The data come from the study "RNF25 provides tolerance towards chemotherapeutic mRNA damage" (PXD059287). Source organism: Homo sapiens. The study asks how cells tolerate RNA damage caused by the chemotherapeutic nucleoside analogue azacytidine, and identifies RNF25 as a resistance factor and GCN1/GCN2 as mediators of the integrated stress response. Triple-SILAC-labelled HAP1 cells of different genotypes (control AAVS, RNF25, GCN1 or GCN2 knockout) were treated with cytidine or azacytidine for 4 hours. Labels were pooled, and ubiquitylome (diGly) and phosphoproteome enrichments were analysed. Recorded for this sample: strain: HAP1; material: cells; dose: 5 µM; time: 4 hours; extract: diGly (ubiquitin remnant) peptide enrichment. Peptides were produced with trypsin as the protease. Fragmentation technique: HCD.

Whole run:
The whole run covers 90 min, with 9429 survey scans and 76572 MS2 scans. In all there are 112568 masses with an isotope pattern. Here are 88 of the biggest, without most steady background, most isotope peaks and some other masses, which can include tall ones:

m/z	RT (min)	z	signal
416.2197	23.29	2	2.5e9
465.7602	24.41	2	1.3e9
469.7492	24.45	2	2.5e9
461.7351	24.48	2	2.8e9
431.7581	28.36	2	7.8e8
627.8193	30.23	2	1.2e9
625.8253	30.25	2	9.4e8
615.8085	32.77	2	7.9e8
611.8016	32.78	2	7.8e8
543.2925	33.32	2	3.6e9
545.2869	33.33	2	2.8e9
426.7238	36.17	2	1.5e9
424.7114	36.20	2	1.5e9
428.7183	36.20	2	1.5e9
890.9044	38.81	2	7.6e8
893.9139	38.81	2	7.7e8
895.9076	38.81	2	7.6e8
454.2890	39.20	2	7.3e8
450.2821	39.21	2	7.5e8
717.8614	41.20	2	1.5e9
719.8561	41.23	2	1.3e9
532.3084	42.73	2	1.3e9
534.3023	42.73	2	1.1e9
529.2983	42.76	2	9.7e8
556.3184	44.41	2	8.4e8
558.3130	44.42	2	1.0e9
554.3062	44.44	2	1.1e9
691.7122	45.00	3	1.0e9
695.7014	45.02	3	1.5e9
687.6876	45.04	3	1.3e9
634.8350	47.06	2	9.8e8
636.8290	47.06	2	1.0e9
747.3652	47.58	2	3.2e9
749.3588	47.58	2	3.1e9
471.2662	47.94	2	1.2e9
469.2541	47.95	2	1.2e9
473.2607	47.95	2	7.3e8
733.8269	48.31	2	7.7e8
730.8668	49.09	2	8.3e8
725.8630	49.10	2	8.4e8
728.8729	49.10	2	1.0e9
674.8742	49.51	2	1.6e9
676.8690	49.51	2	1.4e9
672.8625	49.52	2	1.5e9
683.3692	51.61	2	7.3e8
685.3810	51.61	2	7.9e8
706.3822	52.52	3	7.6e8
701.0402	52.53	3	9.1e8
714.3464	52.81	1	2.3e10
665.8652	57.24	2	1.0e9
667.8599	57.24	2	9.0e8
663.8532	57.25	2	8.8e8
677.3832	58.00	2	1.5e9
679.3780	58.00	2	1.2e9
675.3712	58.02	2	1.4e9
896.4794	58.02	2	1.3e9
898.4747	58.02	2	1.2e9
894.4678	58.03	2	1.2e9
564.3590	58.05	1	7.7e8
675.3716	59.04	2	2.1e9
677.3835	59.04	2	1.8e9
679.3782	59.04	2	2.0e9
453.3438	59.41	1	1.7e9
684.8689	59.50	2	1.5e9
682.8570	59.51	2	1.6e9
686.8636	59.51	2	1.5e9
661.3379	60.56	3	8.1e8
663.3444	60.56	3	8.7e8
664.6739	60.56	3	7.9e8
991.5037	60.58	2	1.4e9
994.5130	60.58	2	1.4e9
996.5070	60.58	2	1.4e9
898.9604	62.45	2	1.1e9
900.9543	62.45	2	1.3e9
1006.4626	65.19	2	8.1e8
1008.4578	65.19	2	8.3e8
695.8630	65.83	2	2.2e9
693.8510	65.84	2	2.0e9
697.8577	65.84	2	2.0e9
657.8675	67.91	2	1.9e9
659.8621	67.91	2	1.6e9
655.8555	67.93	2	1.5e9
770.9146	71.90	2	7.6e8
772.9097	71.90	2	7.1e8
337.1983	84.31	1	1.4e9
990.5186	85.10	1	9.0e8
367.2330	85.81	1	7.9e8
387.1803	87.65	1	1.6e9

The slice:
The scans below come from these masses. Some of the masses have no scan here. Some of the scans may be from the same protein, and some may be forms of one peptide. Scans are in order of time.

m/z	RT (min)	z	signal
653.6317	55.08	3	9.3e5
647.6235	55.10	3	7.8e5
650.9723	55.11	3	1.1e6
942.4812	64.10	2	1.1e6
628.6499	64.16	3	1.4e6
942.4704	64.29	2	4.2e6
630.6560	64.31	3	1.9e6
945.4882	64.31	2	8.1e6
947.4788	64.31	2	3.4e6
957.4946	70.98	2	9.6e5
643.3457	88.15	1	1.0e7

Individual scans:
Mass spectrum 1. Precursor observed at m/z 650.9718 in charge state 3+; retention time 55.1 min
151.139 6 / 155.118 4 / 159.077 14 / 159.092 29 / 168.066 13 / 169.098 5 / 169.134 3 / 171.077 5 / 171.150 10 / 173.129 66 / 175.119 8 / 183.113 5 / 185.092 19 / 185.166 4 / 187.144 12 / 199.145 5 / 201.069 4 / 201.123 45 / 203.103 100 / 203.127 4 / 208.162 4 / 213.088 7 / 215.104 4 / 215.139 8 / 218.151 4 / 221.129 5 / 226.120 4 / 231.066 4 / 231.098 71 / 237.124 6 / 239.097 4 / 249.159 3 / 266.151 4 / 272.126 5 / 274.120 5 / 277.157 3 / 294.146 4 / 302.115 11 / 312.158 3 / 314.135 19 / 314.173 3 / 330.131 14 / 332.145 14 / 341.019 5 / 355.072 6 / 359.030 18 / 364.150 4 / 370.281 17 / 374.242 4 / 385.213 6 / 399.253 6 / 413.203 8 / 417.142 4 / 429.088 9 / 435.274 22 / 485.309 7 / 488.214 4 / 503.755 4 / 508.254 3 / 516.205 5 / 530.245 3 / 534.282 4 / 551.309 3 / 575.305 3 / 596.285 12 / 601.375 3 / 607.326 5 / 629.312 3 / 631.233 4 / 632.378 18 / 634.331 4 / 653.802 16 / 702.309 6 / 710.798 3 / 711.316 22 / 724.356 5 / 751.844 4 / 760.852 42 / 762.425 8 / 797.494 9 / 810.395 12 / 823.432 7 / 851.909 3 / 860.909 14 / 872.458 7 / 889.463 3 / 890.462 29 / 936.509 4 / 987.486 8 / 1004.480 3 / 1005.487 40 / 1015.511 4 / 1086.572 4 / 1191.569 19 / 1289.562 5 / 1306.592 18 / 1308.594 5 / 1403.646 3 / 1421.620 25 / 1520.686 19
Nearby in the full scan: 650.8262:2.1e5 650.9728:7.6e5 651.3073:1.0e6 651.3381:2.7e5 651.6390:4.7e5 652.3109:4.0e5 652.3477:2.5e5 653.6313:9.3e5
Peptide call: TETVVDDWDEEFDR[Label:13C(6)]GK[Label:2H(4)] (prob. 0.99)
From: Ubiquitin carboxyl-terminal hydrolase 36 (USP36, Q9P275)
Interpreted peaks: 151.139 is y1; 159.092 is W immonium; 171.150 is int(VV-28); 173.129 is int(TV-28); 183.113 is int(TV-18); 199.145 is int(VV); 201.123 is int(TV); 203.103 is a2; 208.162 is y2; 213.088 is b2-18; 215.104 is int(VD); 231.098 is b2; 274.120 is int(DW-28); 302.115 is int(DW); 314.135 is b3-18; 314.173 is int(VVD); 330.131 is int(VDD); 332.145 is b3; 370.281 is y3; 413.203 is b4-18; 417.142 is int(DDW); 485.309 is y4; 596.285 is y9(2+); 632.378 is y5; 653.802 is y10(2+); 702.309 is y11-18(2+); 711.316 is y11(2+); 751.844 is y12-18(2+); 760.852 is y12(2+); 810.395 is y13(2+); 851.909 is y14-18(2+); 860.909 is y14(2+); 872.458 is y7-18; 890.462 is y7; 987.486 is y8-18; 1005.487 is y8; 1191.569 is y9; 1289.562 is y10-17; 1306.592 is y10; 1421.620 is y11; 1520.686 is y12

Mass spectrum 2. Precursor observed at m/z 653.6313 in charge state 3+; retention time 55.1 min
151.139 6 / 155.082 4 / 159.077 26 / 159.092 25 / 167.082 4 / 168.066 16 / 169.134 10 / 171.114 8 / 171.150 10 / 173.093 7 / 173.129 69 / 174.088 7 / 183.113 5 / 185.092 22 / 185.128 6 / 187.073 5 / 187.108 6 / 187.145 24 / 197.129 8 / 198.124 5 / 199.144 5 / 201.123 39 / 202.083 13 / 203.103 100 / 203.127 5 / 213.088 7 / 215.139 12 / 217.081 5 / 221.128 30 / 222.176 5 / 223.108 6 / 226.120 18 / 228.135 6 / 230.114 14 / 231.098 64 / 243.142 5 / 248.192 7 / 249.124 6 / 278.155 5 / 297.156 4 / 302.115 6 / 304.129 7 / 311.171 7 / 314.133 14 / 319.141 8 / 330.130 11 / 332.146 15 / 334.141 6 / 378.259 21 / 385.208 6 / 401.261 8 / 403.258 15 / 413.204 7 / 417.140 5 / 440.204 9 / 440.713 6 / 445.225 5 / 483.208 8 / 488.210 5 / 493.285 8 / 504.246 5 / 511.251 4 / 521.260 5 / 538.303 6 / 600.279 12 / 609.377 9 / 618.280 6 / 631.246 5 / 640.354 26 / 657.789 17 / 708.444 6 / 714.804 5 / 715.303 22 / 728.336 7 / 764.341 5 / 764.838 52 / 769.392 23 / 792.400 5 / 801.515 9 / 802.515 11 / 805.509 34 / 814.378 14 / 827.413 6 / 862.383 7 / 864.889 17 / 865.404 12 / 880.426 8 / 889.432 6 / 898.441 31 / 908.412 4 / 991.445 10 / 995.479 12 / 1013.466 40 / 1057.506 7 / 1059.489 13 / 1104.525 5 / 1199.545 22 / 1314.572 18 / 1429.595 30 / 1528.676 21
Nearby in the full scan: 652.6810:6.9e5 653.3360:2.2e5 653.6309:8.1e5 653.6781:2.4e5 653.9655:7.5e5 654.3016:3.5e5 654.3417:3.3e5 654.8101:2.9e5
Against scan 1, the neutral mass is about 7.98 Da heavier. The peaks in common include that scan's b2 and b3. Shifted by that mass: that scan's y3 to 378.259, y4 to 493.285, y5 to 640.354, y7 to 898.441, y8 to 1013.466.
Peptide call: TETVVDDWDEEFDR[Label:13C(6)15N(4)]GK[Label:13C(6)15N(2)] (prob. 0.99)
From: Ubiquitin carboxyl-terminal hydrolase 36 (USP36, Q9P275)
Interpreted peaks: 159.092 is W immonium; 171.150 is int(VV-28); 173.129 is int(TV-28); 183.113 is int(TV-18); 199.144 is int(VV); 201.123 is int(TV); 203.103 is a2; 213.088 is b2-18; 231.098 is b2; 302.115 is int(DW); 314.133 is b3-18; 330.130 is int(VDD); 332.146 is b3; 378.259 is y3; 413.204 is b4-18; 417.140 is int(DDW); 440.713 is y7-18(2+); 493.285 is y4; 600.279 is y9(2+); 640.354 is y5; 657.789 is y10(2+); 715.303 is y11(2+); 764.838 is y12(2+); 769.392 is y6; 814.378 is y13(2+); 864.889 is y14(2+); 880.426 is y7-18; 898.441 is y7; 1013.466 is y8; 1199.545 is y9; 1314.572 is y10; 1429.595 is y11; 1528.676 is y12

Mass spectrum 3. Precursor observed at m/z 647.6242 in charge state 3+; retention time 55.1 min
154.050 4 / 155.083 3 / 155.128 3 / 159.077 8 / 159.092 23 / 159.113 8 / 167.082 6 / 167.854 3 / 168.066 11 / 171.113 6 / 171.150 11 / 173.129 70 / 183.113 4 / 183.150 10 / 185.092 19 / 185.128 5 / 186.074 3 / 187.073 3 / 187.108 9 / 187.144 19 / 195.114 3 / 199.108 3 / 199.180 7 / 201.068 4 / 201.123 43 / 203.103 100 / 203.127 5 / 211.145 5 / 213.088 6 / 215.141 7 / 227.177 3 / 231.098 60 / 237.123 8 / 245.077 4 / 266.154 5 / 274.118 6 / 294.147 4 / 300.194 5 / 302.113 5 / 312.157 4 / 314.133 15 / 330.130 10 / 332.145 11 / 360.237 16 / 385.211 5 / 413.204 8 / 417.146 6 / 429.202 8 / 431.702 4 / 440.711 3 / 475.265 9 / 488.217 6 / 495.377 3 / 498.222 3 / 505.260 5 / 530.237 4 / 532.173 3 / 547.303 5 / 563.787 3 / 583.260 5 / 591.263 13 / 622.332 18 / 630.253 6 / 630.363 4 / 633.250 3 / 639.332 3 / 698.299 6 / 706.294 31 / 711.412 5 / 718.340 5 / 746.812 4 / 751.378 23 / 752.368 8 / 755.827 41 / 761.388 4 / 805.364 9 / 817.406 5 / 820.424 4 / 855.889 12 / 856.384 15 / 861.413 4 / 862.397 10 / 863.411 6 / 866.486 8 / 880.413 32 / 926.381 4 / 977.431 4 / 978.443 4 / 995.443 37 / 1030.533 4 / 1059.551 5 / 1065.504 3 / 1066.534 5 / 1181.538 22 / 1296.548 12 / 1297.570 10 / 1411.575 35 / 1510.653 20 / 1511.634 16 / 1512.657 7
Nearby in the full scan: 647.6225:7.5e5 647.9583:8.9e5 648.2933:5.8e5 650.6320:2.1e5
Compared with scan 1, the neutral mass is about 10.04 Da lighter. The peaks in common include that scan's b2 and b3. Shifted by that mass: scan 1's y3 to 360.237, y4 to 475.265, y5 to 622.332, y7 to 880.413, y8 to 995.443.
Peptide call: TETVVDDWDEEFDRGK (prob. 0.99)
From: Ubiquitin carboxyl-terminal hydrolase 36 (USP36, Q9P275)
Interpreted peaks: 159.092 is W immonium; 173.129 is int(TV-28); 183.113 is int(TV-18); 187.108 is y2-17; 201.123 is int(TV); 203.103 is a2; 213.088 is b2-18; 231.098 is b2; 245.077 is int(DE); 274.118 is int(DW-28); 300.194 is int(TVV); 302.113 is int(DW); 314.133 is b3-18; 330.130 is int(VDD); 332.145 is b3; 360.237 is y3; 413.204 is b4-18; 429.202 is int(VVDD); 431.702 is y7-18(2+); 440.711 is y7(2+); 475.265 is y4; 498.222 is y8(2+); 591.263 is y9(2+); 622.332 is y5; 706.294 is y11(2+); 746.812 is y12-18(2+); 751.378 is y6; 755.827 is y12(2+); 805.364 is y13(2+); 855.889 is y14(2+); 856.384 is y14(2+) iso1; 862.397 is y7-18; 880.413 is y7; 977.431 is y8-18; 978.443 is y8-18 iso1; 995.443 is y8; 1181.538 is y9; 1296.548 is y10; 1411.575 is y11; 1510.653 is y12

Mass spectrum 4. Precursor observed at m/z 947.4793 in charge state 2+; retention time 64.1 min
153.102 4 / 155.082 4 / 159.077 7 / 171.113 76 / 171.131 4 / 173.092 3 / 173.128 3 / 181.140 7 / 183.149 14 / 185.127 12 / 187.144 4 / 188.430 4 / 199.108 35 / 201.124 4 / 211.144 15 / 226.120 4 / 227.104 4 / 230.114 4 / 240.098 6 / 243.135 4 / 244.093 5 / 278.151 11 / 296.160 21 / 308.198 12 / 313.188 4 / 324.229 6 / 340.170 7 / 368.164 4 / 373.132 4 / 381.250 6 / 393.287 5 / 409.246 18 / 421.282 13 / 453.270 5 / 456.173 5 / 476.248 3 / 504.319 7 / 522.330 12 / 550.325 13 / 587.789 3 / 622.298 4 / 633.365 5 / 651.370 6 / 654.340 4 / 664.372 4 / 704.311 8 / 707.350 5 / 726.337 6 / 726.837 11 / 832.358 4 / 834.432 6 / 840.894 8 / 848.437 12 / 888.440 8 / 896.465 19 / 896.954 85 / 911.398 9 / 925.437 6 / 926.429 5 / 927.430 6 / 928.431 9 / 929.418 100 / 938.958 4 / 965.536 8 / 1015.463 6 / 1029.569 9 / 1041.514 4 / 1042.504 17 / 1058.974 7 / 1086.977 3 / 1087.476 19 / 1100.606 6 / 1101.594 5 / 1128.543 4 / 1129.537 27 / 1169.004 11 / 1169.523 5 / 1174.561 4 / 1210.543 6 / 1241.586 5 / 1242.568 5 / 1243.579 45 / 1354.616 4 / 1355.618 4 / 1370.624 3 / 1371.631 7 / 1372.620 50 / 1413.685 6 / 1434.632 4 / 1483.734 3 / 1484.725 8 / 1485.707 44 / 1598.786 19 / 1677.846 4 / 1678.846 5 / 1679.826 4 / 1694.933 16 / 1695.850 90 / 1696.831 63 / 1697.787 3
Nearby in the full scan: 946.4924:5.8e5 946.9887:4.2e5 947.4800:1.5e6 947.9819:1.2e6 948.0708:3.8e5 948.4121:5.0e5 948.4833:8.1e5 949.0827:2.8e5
Peptide call: TPPLLENSLPQC[+125.0477]YQR[+10.0083] (prob. 0.90)
From: Zinc transporter 7 (SLC30A7, Q8NEW0)
Interpreted peaks: 171.113 is a2; 173.128 is int(SL-28); 183.149 is int(PL-28); 185.127 is y1; 199.108 is b2; 201.124 is int(SL); 211.144 is int(PL); 226.120 is int(PQ); 243.135 is int(LE); 244.093 is int(EN); 278.151 is b3-18; 296.160 is b3; 308.198 is int(PPL); 313.188 is y2; 324.229 is int(PLL); 381.250 is a4; 409.246 is b4; 421.282 is int(PPLL); 453.270 is int(PLLE); 476.248 is y3; 504.319 is b5-18; 522.330 is b5; 550.325 is int(PPLLE); 622.298 is y9(2+); 633.365 is b6-18; 651.370 is b6; 664.372 is int(PPLLEN); 704.311 is y4; 832.358 is y5; 834.432 is b8-18; 848.437 is y13(2+); 888.440 is y14-17(2+); 896.954 is y14(2+); 929.418 is y6; 938.958 is precursor-17(2+); 965.536 is b9; 1042.504 is y7; 1129.537 is y8; 1243.579 is y9; 1354.616 is y10-18; 1355.618 is y10-17; 1372.620 is y10; 1485.707 is y11; 1598.786 is y12; 1677.846 is y13-18; 1678.846 is y13-17; 1695.850 is y13

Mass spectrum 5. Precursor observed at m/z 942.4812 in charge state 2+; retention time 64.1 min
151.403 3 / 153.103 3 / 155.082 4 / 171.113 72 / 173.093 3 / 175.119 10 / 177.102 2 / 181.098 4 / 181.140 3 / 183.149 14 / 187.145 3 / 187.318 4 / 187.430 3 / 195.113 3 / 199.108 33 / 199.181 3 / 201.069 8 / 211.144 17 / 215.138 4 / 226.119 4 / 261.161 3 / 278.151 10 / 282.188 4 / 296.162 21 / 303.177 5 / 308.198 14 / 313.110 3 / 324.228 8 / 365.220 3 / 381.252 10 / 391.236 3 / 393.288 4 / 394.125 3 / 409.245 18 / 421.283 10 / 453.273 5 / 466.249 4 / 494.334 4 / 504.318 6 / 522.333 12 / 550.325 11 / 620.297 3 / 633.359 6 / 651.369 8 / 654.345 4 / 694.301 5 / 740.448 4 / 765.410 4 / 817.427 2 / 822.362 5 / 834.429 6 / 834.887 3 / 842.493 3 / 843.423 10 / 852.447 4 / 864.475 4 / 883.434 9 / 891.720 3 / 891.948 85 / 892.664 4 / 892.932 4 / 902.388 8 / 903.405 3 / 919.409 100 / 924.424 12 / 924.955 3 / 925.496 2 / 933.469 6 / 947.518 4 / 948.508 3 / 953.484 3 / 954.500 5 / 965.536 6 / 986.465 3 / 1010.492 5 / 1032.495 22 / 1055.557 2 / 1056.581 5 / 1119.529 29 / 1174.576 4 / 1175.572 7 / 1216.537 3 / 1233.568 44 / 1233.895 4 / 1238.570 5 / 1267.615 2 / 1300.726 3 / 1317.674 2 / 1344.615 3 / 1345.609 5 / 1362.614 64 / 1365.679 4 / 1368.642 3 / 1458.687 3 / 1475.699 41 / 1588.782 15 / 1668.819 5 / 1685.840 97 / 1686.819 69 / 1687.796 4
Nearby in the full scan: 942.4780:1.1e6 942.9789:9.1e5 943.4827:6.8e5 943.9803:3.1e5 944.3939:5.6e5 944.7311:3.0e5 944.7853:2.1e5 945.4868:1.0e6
Compared with scan 4, the neutral mass is about 10.00 Da lighter. Recurring here: that scan's b2, b3, b4, b5, b6 and b9. Moved by the same mass: that scan's y3 to 466.249, y4 to 694.301, y5 to 822.362, y6 to 919.409, y7 to 1032.495.
Peptide call: TPPLLENSLPQC[+125.0477]YQR (prob. 0.90)
From: Zinc transporter 7 (SLC30A7, Q8NEW0)
Interpreted peaks: 171.113 is a2; 175.119 is y1; 181.098 is b2-18; 183.149 is int(PL-28); 195.113 is int(PP); 199.108 is b2; 211.144 is int(PL); 226.119 is int(PQ); 278.151 is b3-18; 296.162 is b3; 303.177 is y2; 308.198 is int(PPL); 324.228 is int(PLL); 381.252 is a4; 391.236 is b4-18; 409.245 is b4; 421.283 is int(PPLL); 453.273 is int(PLLE); 466.249 is y3; 494.334 is a5; 504.318 is b5-18; 522.333 is b5; 550.325 is int(PPLLE); 633.359 is b6-18; 651.369 is b6; 654.345 is int(PLLENS); 694.301 is y4; 765.410 is b7; 822.362 is y5; 834.429 is b8-18; 843.423 is y13(2+); 852.447 is b8; 883.434 is y14-17(2+); 891.948 is y14(2+); 902.388 is y6-17; 919.409 is y6; 933.469 is precursor-18(2+); 947.518 is b9-18; 948.508 is b9-17; 965.536 is b9; 1032.495 is y7; 1119.529 is y8; 1216.537 is y9-17; 1233.568 is y9; 1344.615 is y10-18; 1345.609 is y10-18 iso1; 1362.614 is y10; 1458.687 is y11-17; 1475.699 is y11; 1588.782 is y12; 1668.819 is y13-17; 1685.840 is y13

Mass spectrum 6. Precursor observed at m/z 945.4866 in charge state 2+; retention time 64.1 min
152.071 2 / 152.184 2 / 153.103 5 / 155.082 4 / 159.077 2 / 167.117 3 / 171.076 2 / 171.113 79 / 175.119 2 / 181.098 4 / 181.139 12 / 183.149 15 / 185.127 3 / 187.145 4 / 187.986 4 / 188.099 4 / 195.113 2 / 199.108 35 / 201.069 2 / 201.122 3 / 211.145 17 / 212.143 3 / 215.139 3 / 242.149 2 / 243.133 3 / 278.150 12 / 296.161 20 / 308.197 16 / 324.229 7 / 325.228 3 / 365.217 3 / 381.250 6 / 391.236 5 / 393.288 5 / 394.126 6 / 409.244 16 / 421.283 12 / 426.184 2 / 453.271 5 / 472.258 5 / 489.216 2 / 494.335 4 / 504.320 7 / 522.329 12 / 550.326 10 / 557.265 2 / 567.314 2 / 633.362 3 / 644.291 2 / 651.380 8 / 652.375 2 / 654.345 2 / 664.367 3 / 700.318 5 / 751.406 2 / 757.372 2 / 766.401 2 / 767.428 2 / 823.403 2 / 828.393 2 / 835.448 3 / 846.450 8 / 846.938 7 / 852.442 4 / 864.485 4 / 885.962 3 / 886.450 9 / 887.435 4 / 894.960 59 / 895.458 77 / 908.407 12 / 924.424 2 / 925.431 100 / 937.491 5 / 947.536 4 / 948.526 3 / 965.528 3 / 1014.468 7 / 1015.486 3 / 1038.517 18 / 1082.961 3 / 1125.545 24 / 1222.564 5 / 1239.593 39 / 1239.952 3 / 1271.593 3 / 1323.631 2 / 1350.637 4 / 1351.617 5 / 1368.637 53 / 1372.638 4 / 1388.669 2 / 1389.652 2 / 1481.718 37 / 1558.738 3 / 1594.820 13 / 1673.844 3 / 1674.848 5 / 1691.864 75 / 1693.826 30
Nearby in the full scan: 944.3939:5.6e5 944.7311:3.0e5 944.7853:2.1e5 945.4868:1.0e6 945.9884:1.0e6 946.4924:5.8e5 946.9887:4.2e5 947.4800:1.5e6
Relative to scan 5, the neutral mass is about 6.01 Da heavier. Recurring here: scan 5's b2, b3, b4, b5, b6, b8 and b9. Moved by the same mass: scan 5's y3 to 472.258, y4 to 700.318, y6 to 925.431, y7 to 1038.517, y8 to 1125.545.
Peptide call: TPPLLENSLPQC[+125.0477]YQR[+6.0201] (prob. 0.90)
From: Zinc transporter 7 (SLC30A7, Q8NEW0)
Interpreted peaks: 167.117 is int(PP-28); 171.113 is a2; 181.098 is b2-18; 181.139 is y1; 183.149 is int(PL-28); 195.113 is int(PP); 199.108 is b2; 201.122 is int(SL); 211.145 is int(PL); 215.139 is int(LE-28); 243.133 is int(LE); 278.150 is b3-18; 296.161 is b3; 308.197 is int(PPL); 324.229 is int(PLL); 381.250 is a4; 391.236 is b4-18; 409.244 is b4; 421.283 is int(PPLL); 453.271 is int(PLLE); 472.258 is y3; 494.335 is a5; 504.320 is b5-18; 522.329 is b5; 550.326 is int(PPLLE); 567.314 is int(PLLEN); 633.362 is b6-18; 651.380 is b6; 654.345 is int(PLLENS); 664.367 is int(PPLLEN); 700.318 is y4; 852.442 is b8; 885.962 is y14-18(2+); 886.450 is y14-17(2+); 894.960 is y14(2+); 895.458 is y14(2+) iso1; 908.407 is y6-17; 925.431 is y6; 965.528 is b9; 1038.517 is y7; 1125.545 is y8; 1222.564 is y9-17; 1239.593 is y9; 1350.637 is y10-18; 1351.617 is y10-17; 1368.637 is y10; 1481.718 is y11; 1594.820 is y12; 1673.844 is y13-18; 1674.848 is y13-18 iso1; 1691.864 is y13

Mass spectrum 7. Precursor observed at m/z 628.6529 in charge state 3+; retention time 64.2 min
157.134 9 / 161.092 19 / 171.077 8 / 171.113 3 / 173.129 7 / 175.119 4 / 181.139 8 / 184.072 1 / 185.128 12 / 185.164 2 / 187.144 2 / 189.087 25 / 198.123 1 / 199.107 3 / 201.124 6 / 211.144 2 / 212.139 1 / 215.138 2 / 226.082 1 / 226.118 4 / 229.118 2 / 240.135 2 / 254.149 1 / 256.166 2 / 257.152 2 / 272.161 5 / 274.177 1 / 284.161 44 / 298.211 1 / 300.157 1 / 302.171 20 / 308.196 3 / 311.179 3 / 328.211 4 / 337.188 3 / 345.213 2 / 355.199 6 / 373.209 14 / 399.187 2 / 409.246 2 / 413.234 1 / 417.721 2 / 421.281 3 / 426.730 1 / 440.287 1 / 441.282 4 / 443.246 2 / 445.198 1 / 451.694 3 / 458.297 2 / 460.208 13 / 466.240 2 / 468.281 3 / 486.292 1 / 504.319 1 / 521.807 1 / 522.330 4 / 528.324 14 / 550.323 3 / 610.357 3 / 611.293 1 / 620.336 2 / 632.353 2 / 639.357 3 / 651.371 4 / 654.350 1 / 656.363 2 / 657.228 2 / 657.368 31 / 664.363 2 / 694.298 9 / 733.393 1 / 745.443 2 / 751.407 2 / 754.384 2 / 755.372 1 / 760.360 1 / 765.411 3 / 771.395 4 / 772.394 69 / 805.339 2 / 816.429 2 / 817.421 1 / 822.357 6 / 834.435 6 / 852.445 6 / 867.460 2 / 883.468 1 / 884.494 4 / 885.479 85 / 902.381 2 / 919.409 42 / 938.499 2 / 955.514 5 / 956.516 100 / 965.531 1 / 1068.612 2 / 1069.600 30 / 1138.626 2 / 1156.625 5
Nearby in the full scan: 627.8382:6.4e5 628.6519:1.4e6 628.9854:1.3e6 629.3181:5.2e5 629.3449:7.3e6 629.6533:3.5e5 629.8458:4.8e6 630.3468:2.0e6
The same neutral mass as scan 5, in a different charge state and at about the same time. The peaks in common include that scan's b7, b8, b9, y1, y3, y4, y5 and y6.
Peptide call: TPPLLENSLPQC[+125.0477]YQR (prob. 0.90)
From: Zinc transporter 7 (SLC30A7, Q8NEW0)
Interpreted peaks: 171.113 is a2; 175.119 is y1; 199.107 is b2; 409.246 is b4; 451.694 is y6-17(2+); 460.208 is y6(2+); 466.240 is y3; 504.319 is b5-18; 522.330 is b5; 651.371 is b6; 694.298 is y4; 765.411 is b7; 822.357 is y5; 834.435 is b8-18; 852.445 is b8; 902.381 is y6-17; 919.409 is y6; 965.531 is b9

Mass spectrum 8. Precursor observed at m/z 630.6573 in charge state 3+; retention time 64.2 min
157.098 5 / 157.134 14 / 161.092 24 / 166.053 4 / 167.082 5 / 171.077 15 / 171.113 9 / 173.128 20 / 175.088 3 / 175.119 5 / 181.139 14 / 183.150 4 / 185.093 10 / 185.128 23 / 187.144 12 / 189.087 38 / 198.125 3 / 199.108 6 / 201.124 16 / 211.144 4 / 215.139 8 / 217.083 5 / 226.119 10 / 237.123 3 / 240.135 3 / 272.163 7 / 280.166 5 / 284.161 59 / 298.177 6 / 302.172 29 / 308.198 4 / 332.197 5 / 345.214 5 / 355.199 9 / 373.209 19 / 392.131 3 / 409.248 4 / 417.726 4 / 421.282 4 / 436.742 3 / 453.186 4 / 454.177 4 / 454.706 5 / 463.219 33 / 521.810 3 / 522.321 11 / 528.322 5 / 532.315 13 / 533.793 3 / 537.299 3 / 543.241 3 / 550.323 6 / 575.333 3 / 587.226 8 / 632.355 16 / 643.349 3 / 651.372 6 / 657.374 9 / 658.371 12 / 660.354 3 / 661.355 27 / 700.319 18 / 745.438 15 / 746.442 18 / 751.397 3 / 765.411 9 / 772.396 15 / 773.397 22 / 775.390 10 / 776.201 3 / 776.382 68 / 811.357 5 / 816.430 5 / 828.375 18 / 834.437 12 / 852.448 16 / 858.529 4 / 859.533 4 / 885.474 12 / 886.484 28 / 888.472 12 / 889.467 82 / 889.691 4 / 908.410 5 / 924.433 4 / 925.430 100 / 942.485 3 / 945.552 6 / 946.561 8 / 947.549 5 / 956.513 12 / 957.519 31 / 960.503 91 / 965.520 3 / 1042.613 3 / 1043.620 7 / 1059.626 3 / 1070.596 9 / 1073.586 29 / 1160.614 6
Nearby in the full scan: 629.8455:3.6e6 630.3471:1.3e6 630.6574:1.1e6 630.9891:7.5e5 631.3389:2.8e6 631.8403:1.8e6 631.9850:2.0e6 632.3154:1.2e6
Same neutral mass as scan 6, in a different charge state and at about the same time. Shared peaks include that scan's b2, b4, b6, b8, y1, y4 and y6.
Peptide call: TPPLLENSLPQC[+125.0477]YQR[+6.0201] (prob. 0.90)
From: Zinc transporter 7 (SLC30A7, Q8NEW0)
Interpreted peaks: 171.113 is a2; 181.139 is y1; 199.108 is b2; 280.166 is int(SLP-18); 298.177 is int(SLP); 308.198 is int(PPL); 409.248 is b4; 421.282 is int(PPLL); 454.177 is int(PQC[+125.0477]); 454.706 is y6-17(2+); 463.219 is y6(2+); 550.323 is int(PPLLE); 651.372 is b6; 700.319 is y4; 765.411 is b7; 811.357 is y5-17; 828.375 is y5; 834.437 is b8-18; 852.448 is b8; 908.410 is y6-17; 925.430 is y6

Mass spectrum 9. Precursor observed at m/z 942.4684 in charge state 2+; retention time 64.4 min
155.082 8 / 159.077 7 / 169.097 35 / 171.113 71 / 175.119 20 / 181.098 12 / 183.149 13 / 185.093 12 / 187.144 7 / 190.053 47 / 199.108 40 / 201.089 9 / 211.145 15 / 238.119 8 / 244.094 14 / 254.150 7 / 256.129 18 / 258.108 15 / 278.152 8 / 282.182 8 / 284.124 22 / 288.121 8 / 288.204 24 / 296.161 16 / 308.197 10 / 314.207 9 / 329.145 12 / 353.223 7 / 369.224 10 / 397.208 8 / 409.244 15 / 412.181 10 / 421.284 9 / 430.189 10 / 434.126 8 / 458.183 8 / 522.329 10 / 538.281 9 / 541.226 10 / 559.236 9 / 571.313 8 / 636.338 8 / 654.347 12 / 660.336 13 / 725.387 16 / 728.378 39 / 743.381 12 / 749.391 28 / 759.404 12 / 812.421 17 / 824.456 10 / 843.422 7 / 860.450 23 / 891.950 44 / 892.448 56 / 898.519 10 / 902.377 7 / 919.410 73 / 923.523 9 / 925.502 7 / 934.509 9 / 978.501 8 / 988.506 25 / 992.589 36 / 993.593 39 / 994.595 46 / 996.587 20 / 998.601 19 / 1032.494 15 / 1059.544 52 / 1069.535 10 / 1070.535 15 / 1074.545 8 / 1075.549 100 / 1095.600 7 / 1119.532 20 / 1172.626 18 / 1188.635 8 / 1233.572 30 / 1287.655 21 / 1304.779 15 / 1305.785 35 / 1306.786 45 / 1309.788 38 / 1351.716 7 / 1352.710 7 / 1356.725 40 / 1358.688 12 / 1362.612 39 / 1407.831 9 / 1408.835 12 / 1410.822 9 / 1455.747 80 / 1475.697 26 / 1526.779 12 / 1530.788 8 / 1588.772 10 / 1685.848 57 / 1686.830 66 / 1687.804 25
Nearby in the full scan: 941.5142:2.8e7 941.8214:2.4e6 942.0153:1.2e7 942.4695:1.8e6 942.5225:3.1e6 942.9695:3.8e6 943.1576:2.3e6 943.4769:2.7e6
The same neutral mass as scan 7, at another charge and at about the same time. Recurring here: that scan's b2, b4, b5, y1 and y6.
Peptide call: TPPLLENSLPQC[+125.0477]YQR (prob. 0.90)
From: Zinc transporter 7 (SLC30A7, Q8NEW0)
Interpreted peaks: 171.113 is a2; 175.119 is y1; 181.098 is b2-18; 199.108 is b2; 278.152 is b3-18; 296.161 is b3; 308.197 is int(PPL); 409.244 is b4; 421.284 is int(PPLL); 522.329 is b5; 654.347 is int(PLLENS); 843.422 is y13(2+); 891.950 is y14(2+); 892.448 is y14(2+) iso1; 902.377 is y6-17; 919.410 is y6; 1032.494 is y7; 1119.532 is y8; 1172.626 is b11-18; 1233.572 is y9; 1362.612 is y10; 1475.697 is y11; 1588.772 is y12; 1685.848 is y13
Further peaks fit a co-eluting peptide: SSSPAPADIAQTVQEDLR, charge 2, m/z 942.96; its peaks: 288.204 is y2; 660.336 is y5; 759.404 is y6; 860.450 is y7; 988.506 is y8; 1059.544 is y9; 1287.655 is y11; 1358.688 is y12; 1455.747 is y13; 1526.779 is y14

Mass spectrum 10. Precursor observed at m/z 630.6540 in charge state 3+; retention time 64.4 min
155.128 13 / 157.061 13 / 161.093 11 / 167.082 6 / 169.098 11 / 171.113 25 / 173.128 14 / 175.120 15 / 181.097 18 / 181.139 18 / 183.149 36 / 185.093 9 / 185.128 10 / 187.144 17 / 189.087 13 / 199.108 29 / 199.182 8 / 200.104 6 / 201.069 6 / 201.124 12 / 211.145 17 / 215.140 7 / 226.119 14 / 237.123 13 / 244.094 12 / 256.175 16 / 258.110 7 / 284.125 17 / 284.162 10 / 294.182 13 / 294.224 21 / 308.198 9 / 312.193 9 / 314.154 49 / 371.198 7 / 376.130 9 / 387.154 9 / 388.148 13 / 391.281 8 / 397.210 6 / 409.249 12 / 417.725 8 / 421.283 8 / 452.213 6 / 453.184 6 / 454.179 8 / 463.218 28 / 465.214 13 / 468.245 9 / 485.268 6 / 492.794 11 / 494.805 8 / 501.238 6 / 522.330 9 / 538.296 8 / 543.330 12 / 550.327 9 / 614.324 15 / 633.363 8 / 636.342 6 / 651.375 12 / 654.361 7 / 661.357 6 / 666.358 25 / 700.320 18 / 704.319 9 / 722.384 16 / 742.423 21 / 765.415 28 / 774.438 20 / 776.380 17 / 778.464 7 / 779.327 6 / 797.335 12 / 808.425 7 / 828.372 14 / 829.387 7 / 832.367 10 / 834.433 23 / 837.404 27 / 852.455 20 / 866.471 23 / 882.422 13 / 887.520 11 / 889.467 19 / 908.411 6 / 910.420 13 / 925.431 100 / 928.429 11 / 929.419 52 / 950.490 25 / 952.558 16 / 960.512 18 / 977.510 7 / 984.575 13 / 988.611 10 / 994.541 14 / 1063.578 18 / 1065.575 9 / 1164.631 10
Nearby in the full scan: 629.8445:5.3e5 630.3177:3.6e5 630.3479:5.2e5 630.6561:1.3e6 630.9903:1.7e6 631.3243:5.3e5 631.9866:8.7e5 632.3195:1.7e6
The same precursor as scan 8 and at about the same time. Shared peaks include scan 8's b6, b7, b8, y1, y4, y5, y6 and y6(2+).
Peptide call: TPPLLENSLPQC[+125.0477]YQR[+6.0201] (prob. 0.90)
From: Zinc transporter 7 (SLC30A7, Q8NEW0)
Interpreted peaks: 171.113 is a2; 181.097 is b2-18; 181.139 is y1; 199.108 is b2; 308.198 is int(PPL); 409.249 is b4; 421.283 is int(PPLL); 454.179 is int(PQC[+125.0477]); 463.218 is y6(2+); 522.330 is b5; 550.327 is int(PPLLE); 633.363 is b6-18; 651.375 is b6; 700.320 is y4; 765.415 is b7; 828.372 is y5; 834.433 is b8-18; 852.455 is b8; 908.411 is y6-17; 925.431 is y6

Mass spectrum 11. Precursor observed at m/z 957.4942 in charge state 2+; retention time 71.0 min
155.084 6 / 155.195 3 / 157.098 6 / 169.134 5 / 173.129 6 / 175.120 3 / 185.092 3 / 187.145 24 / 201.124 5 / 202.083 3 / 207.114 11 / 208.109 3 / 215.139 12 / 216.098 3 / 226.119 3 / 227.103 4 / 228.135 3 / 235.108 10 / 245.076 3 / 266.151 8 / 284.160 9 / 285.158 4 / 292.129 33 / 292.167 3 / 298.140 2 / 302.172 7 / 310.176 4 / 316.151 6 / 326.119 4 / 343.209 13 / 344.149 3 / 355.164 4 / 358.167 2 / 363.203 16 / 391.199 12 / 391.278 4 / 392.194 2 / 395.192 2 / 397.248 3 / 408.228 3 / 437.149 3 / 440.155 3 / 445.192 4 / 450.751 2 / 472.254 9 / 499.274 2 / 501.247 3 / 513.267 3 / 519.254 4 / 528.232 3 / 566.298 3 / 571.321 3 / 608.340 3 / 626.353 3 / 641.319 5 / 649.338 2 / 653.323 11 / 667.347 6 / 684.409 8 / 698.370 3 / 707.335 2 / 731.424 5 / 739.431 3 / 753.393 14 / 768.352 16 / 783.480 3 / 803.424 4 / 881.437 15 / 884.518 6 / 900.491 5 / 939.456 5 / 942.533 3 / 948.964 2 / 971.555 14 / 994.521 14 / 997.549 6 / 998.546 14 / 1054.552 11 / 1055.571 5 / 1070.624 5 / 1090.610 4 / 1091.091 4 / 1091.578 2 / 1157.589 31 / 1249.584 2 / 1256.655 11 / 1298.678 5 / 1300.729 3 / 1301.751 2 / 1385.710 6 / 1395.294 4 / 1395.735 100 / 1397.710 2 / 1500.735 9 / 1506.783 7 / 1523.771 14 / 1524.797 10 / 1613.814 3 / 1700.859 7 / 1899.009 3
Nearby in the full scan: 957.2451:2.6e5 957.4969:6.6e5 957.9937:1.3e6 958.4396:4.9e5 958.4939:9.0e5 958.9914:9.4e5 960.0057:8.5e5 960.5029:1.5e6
Peptide call: SFGVQPC[+125.0477]VSTVLVEPAR (prob. 0.90)
From: F-box only protein 30 (FBXO30, Q8TB52)
Interpreted peaks: 157.098 is int(GV); 173.129 is int(TV-28); 175.120 is y1; 201.124 is int(TV); 207.114 is a2; 226.119 is int(QP); 227.103 is int(EP); 228.135 is int(VQ); 235.108 is b2; 285.158 is int(GVQ); 292.129 is b3; 298.140 is int(EPA); 326.119 is int(PC[+125.0477]); 343.209 is y3; 363.203 is a4; 391.199 is b4; 472.254 is y4; 501.247 is b5-18; 519.254 is b5; 571.321 is y5; 684.409 is y6; 698.370 is y12(2+); 753.393 is y13-18(2+); 783.480 is y7; 803.424 is y14-17(2+); 884.518 is y8; 971.555 is y9; 1070.624 is y10; 1298.678 is y11; 1395.735 is y12; 1506.783 is y13-17
Further peaks fit a co-eluting peptide: TLSLDEVYLIDSGAQYK, charge 2, m/z 958.00; its peaks: 215.139 is b2; 302.172 is b3; 310.176 is y2; 566.298 is y5; 653.323 is y6; 768.352 is y7; 881.437 is y8; 994.521 is y9; 1157.589 is y10; 1256.655 is y11; 1613.814 is y14

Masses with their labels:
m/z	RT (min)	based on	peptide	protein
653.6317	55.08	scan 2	TETVVDDWDEEFDR[Label:13C(6)15N(4)]GK[Label:13C(6)15N(2)]	USP36
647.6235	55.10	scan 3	TETVVDDWDEEFDRGK	USP36
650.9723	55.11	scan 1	TETVVDDWDEEFDR[Label:13C(6)]GK[Label:2H(4)]	USP36
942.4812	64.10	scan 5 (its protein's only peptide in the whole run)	TPPLLENSLPQC[+125.0477]YQR	SLC30A7 (rests on one peptide)
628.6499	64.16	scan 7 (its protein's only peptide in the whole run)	TPPLLENSLPQC[+125.0477]YQR	SLC30A7 (rests on one peptide)
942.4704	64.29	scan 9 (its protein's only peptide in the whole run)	TPPLLENSLPQC[+125.0477]YQR	SLC30A7 (rests on one peptide)
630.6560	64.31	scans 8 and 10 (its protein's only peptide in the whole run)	TPPLLENSLPQC[+125.0477]YQR[+6.0201]	SLC30A7 (rests on one peptide)
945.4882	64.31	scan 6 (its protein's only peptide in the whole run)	TPPLLENSLPQC[+125.0477]YQR[+6.0201]	SLC30A7 (rests on one peptide)
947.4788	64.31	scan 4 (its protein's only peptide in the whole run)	TPPLLENSLPQC[+125.0477]YQR[+10.0083]	SLC30A7 (rests on one peptide)
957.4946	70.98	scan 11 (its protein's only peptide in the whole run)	SFGVQPC[+125.0477]VSTVLVEPAR	FBXO30 (rests on one peptide)
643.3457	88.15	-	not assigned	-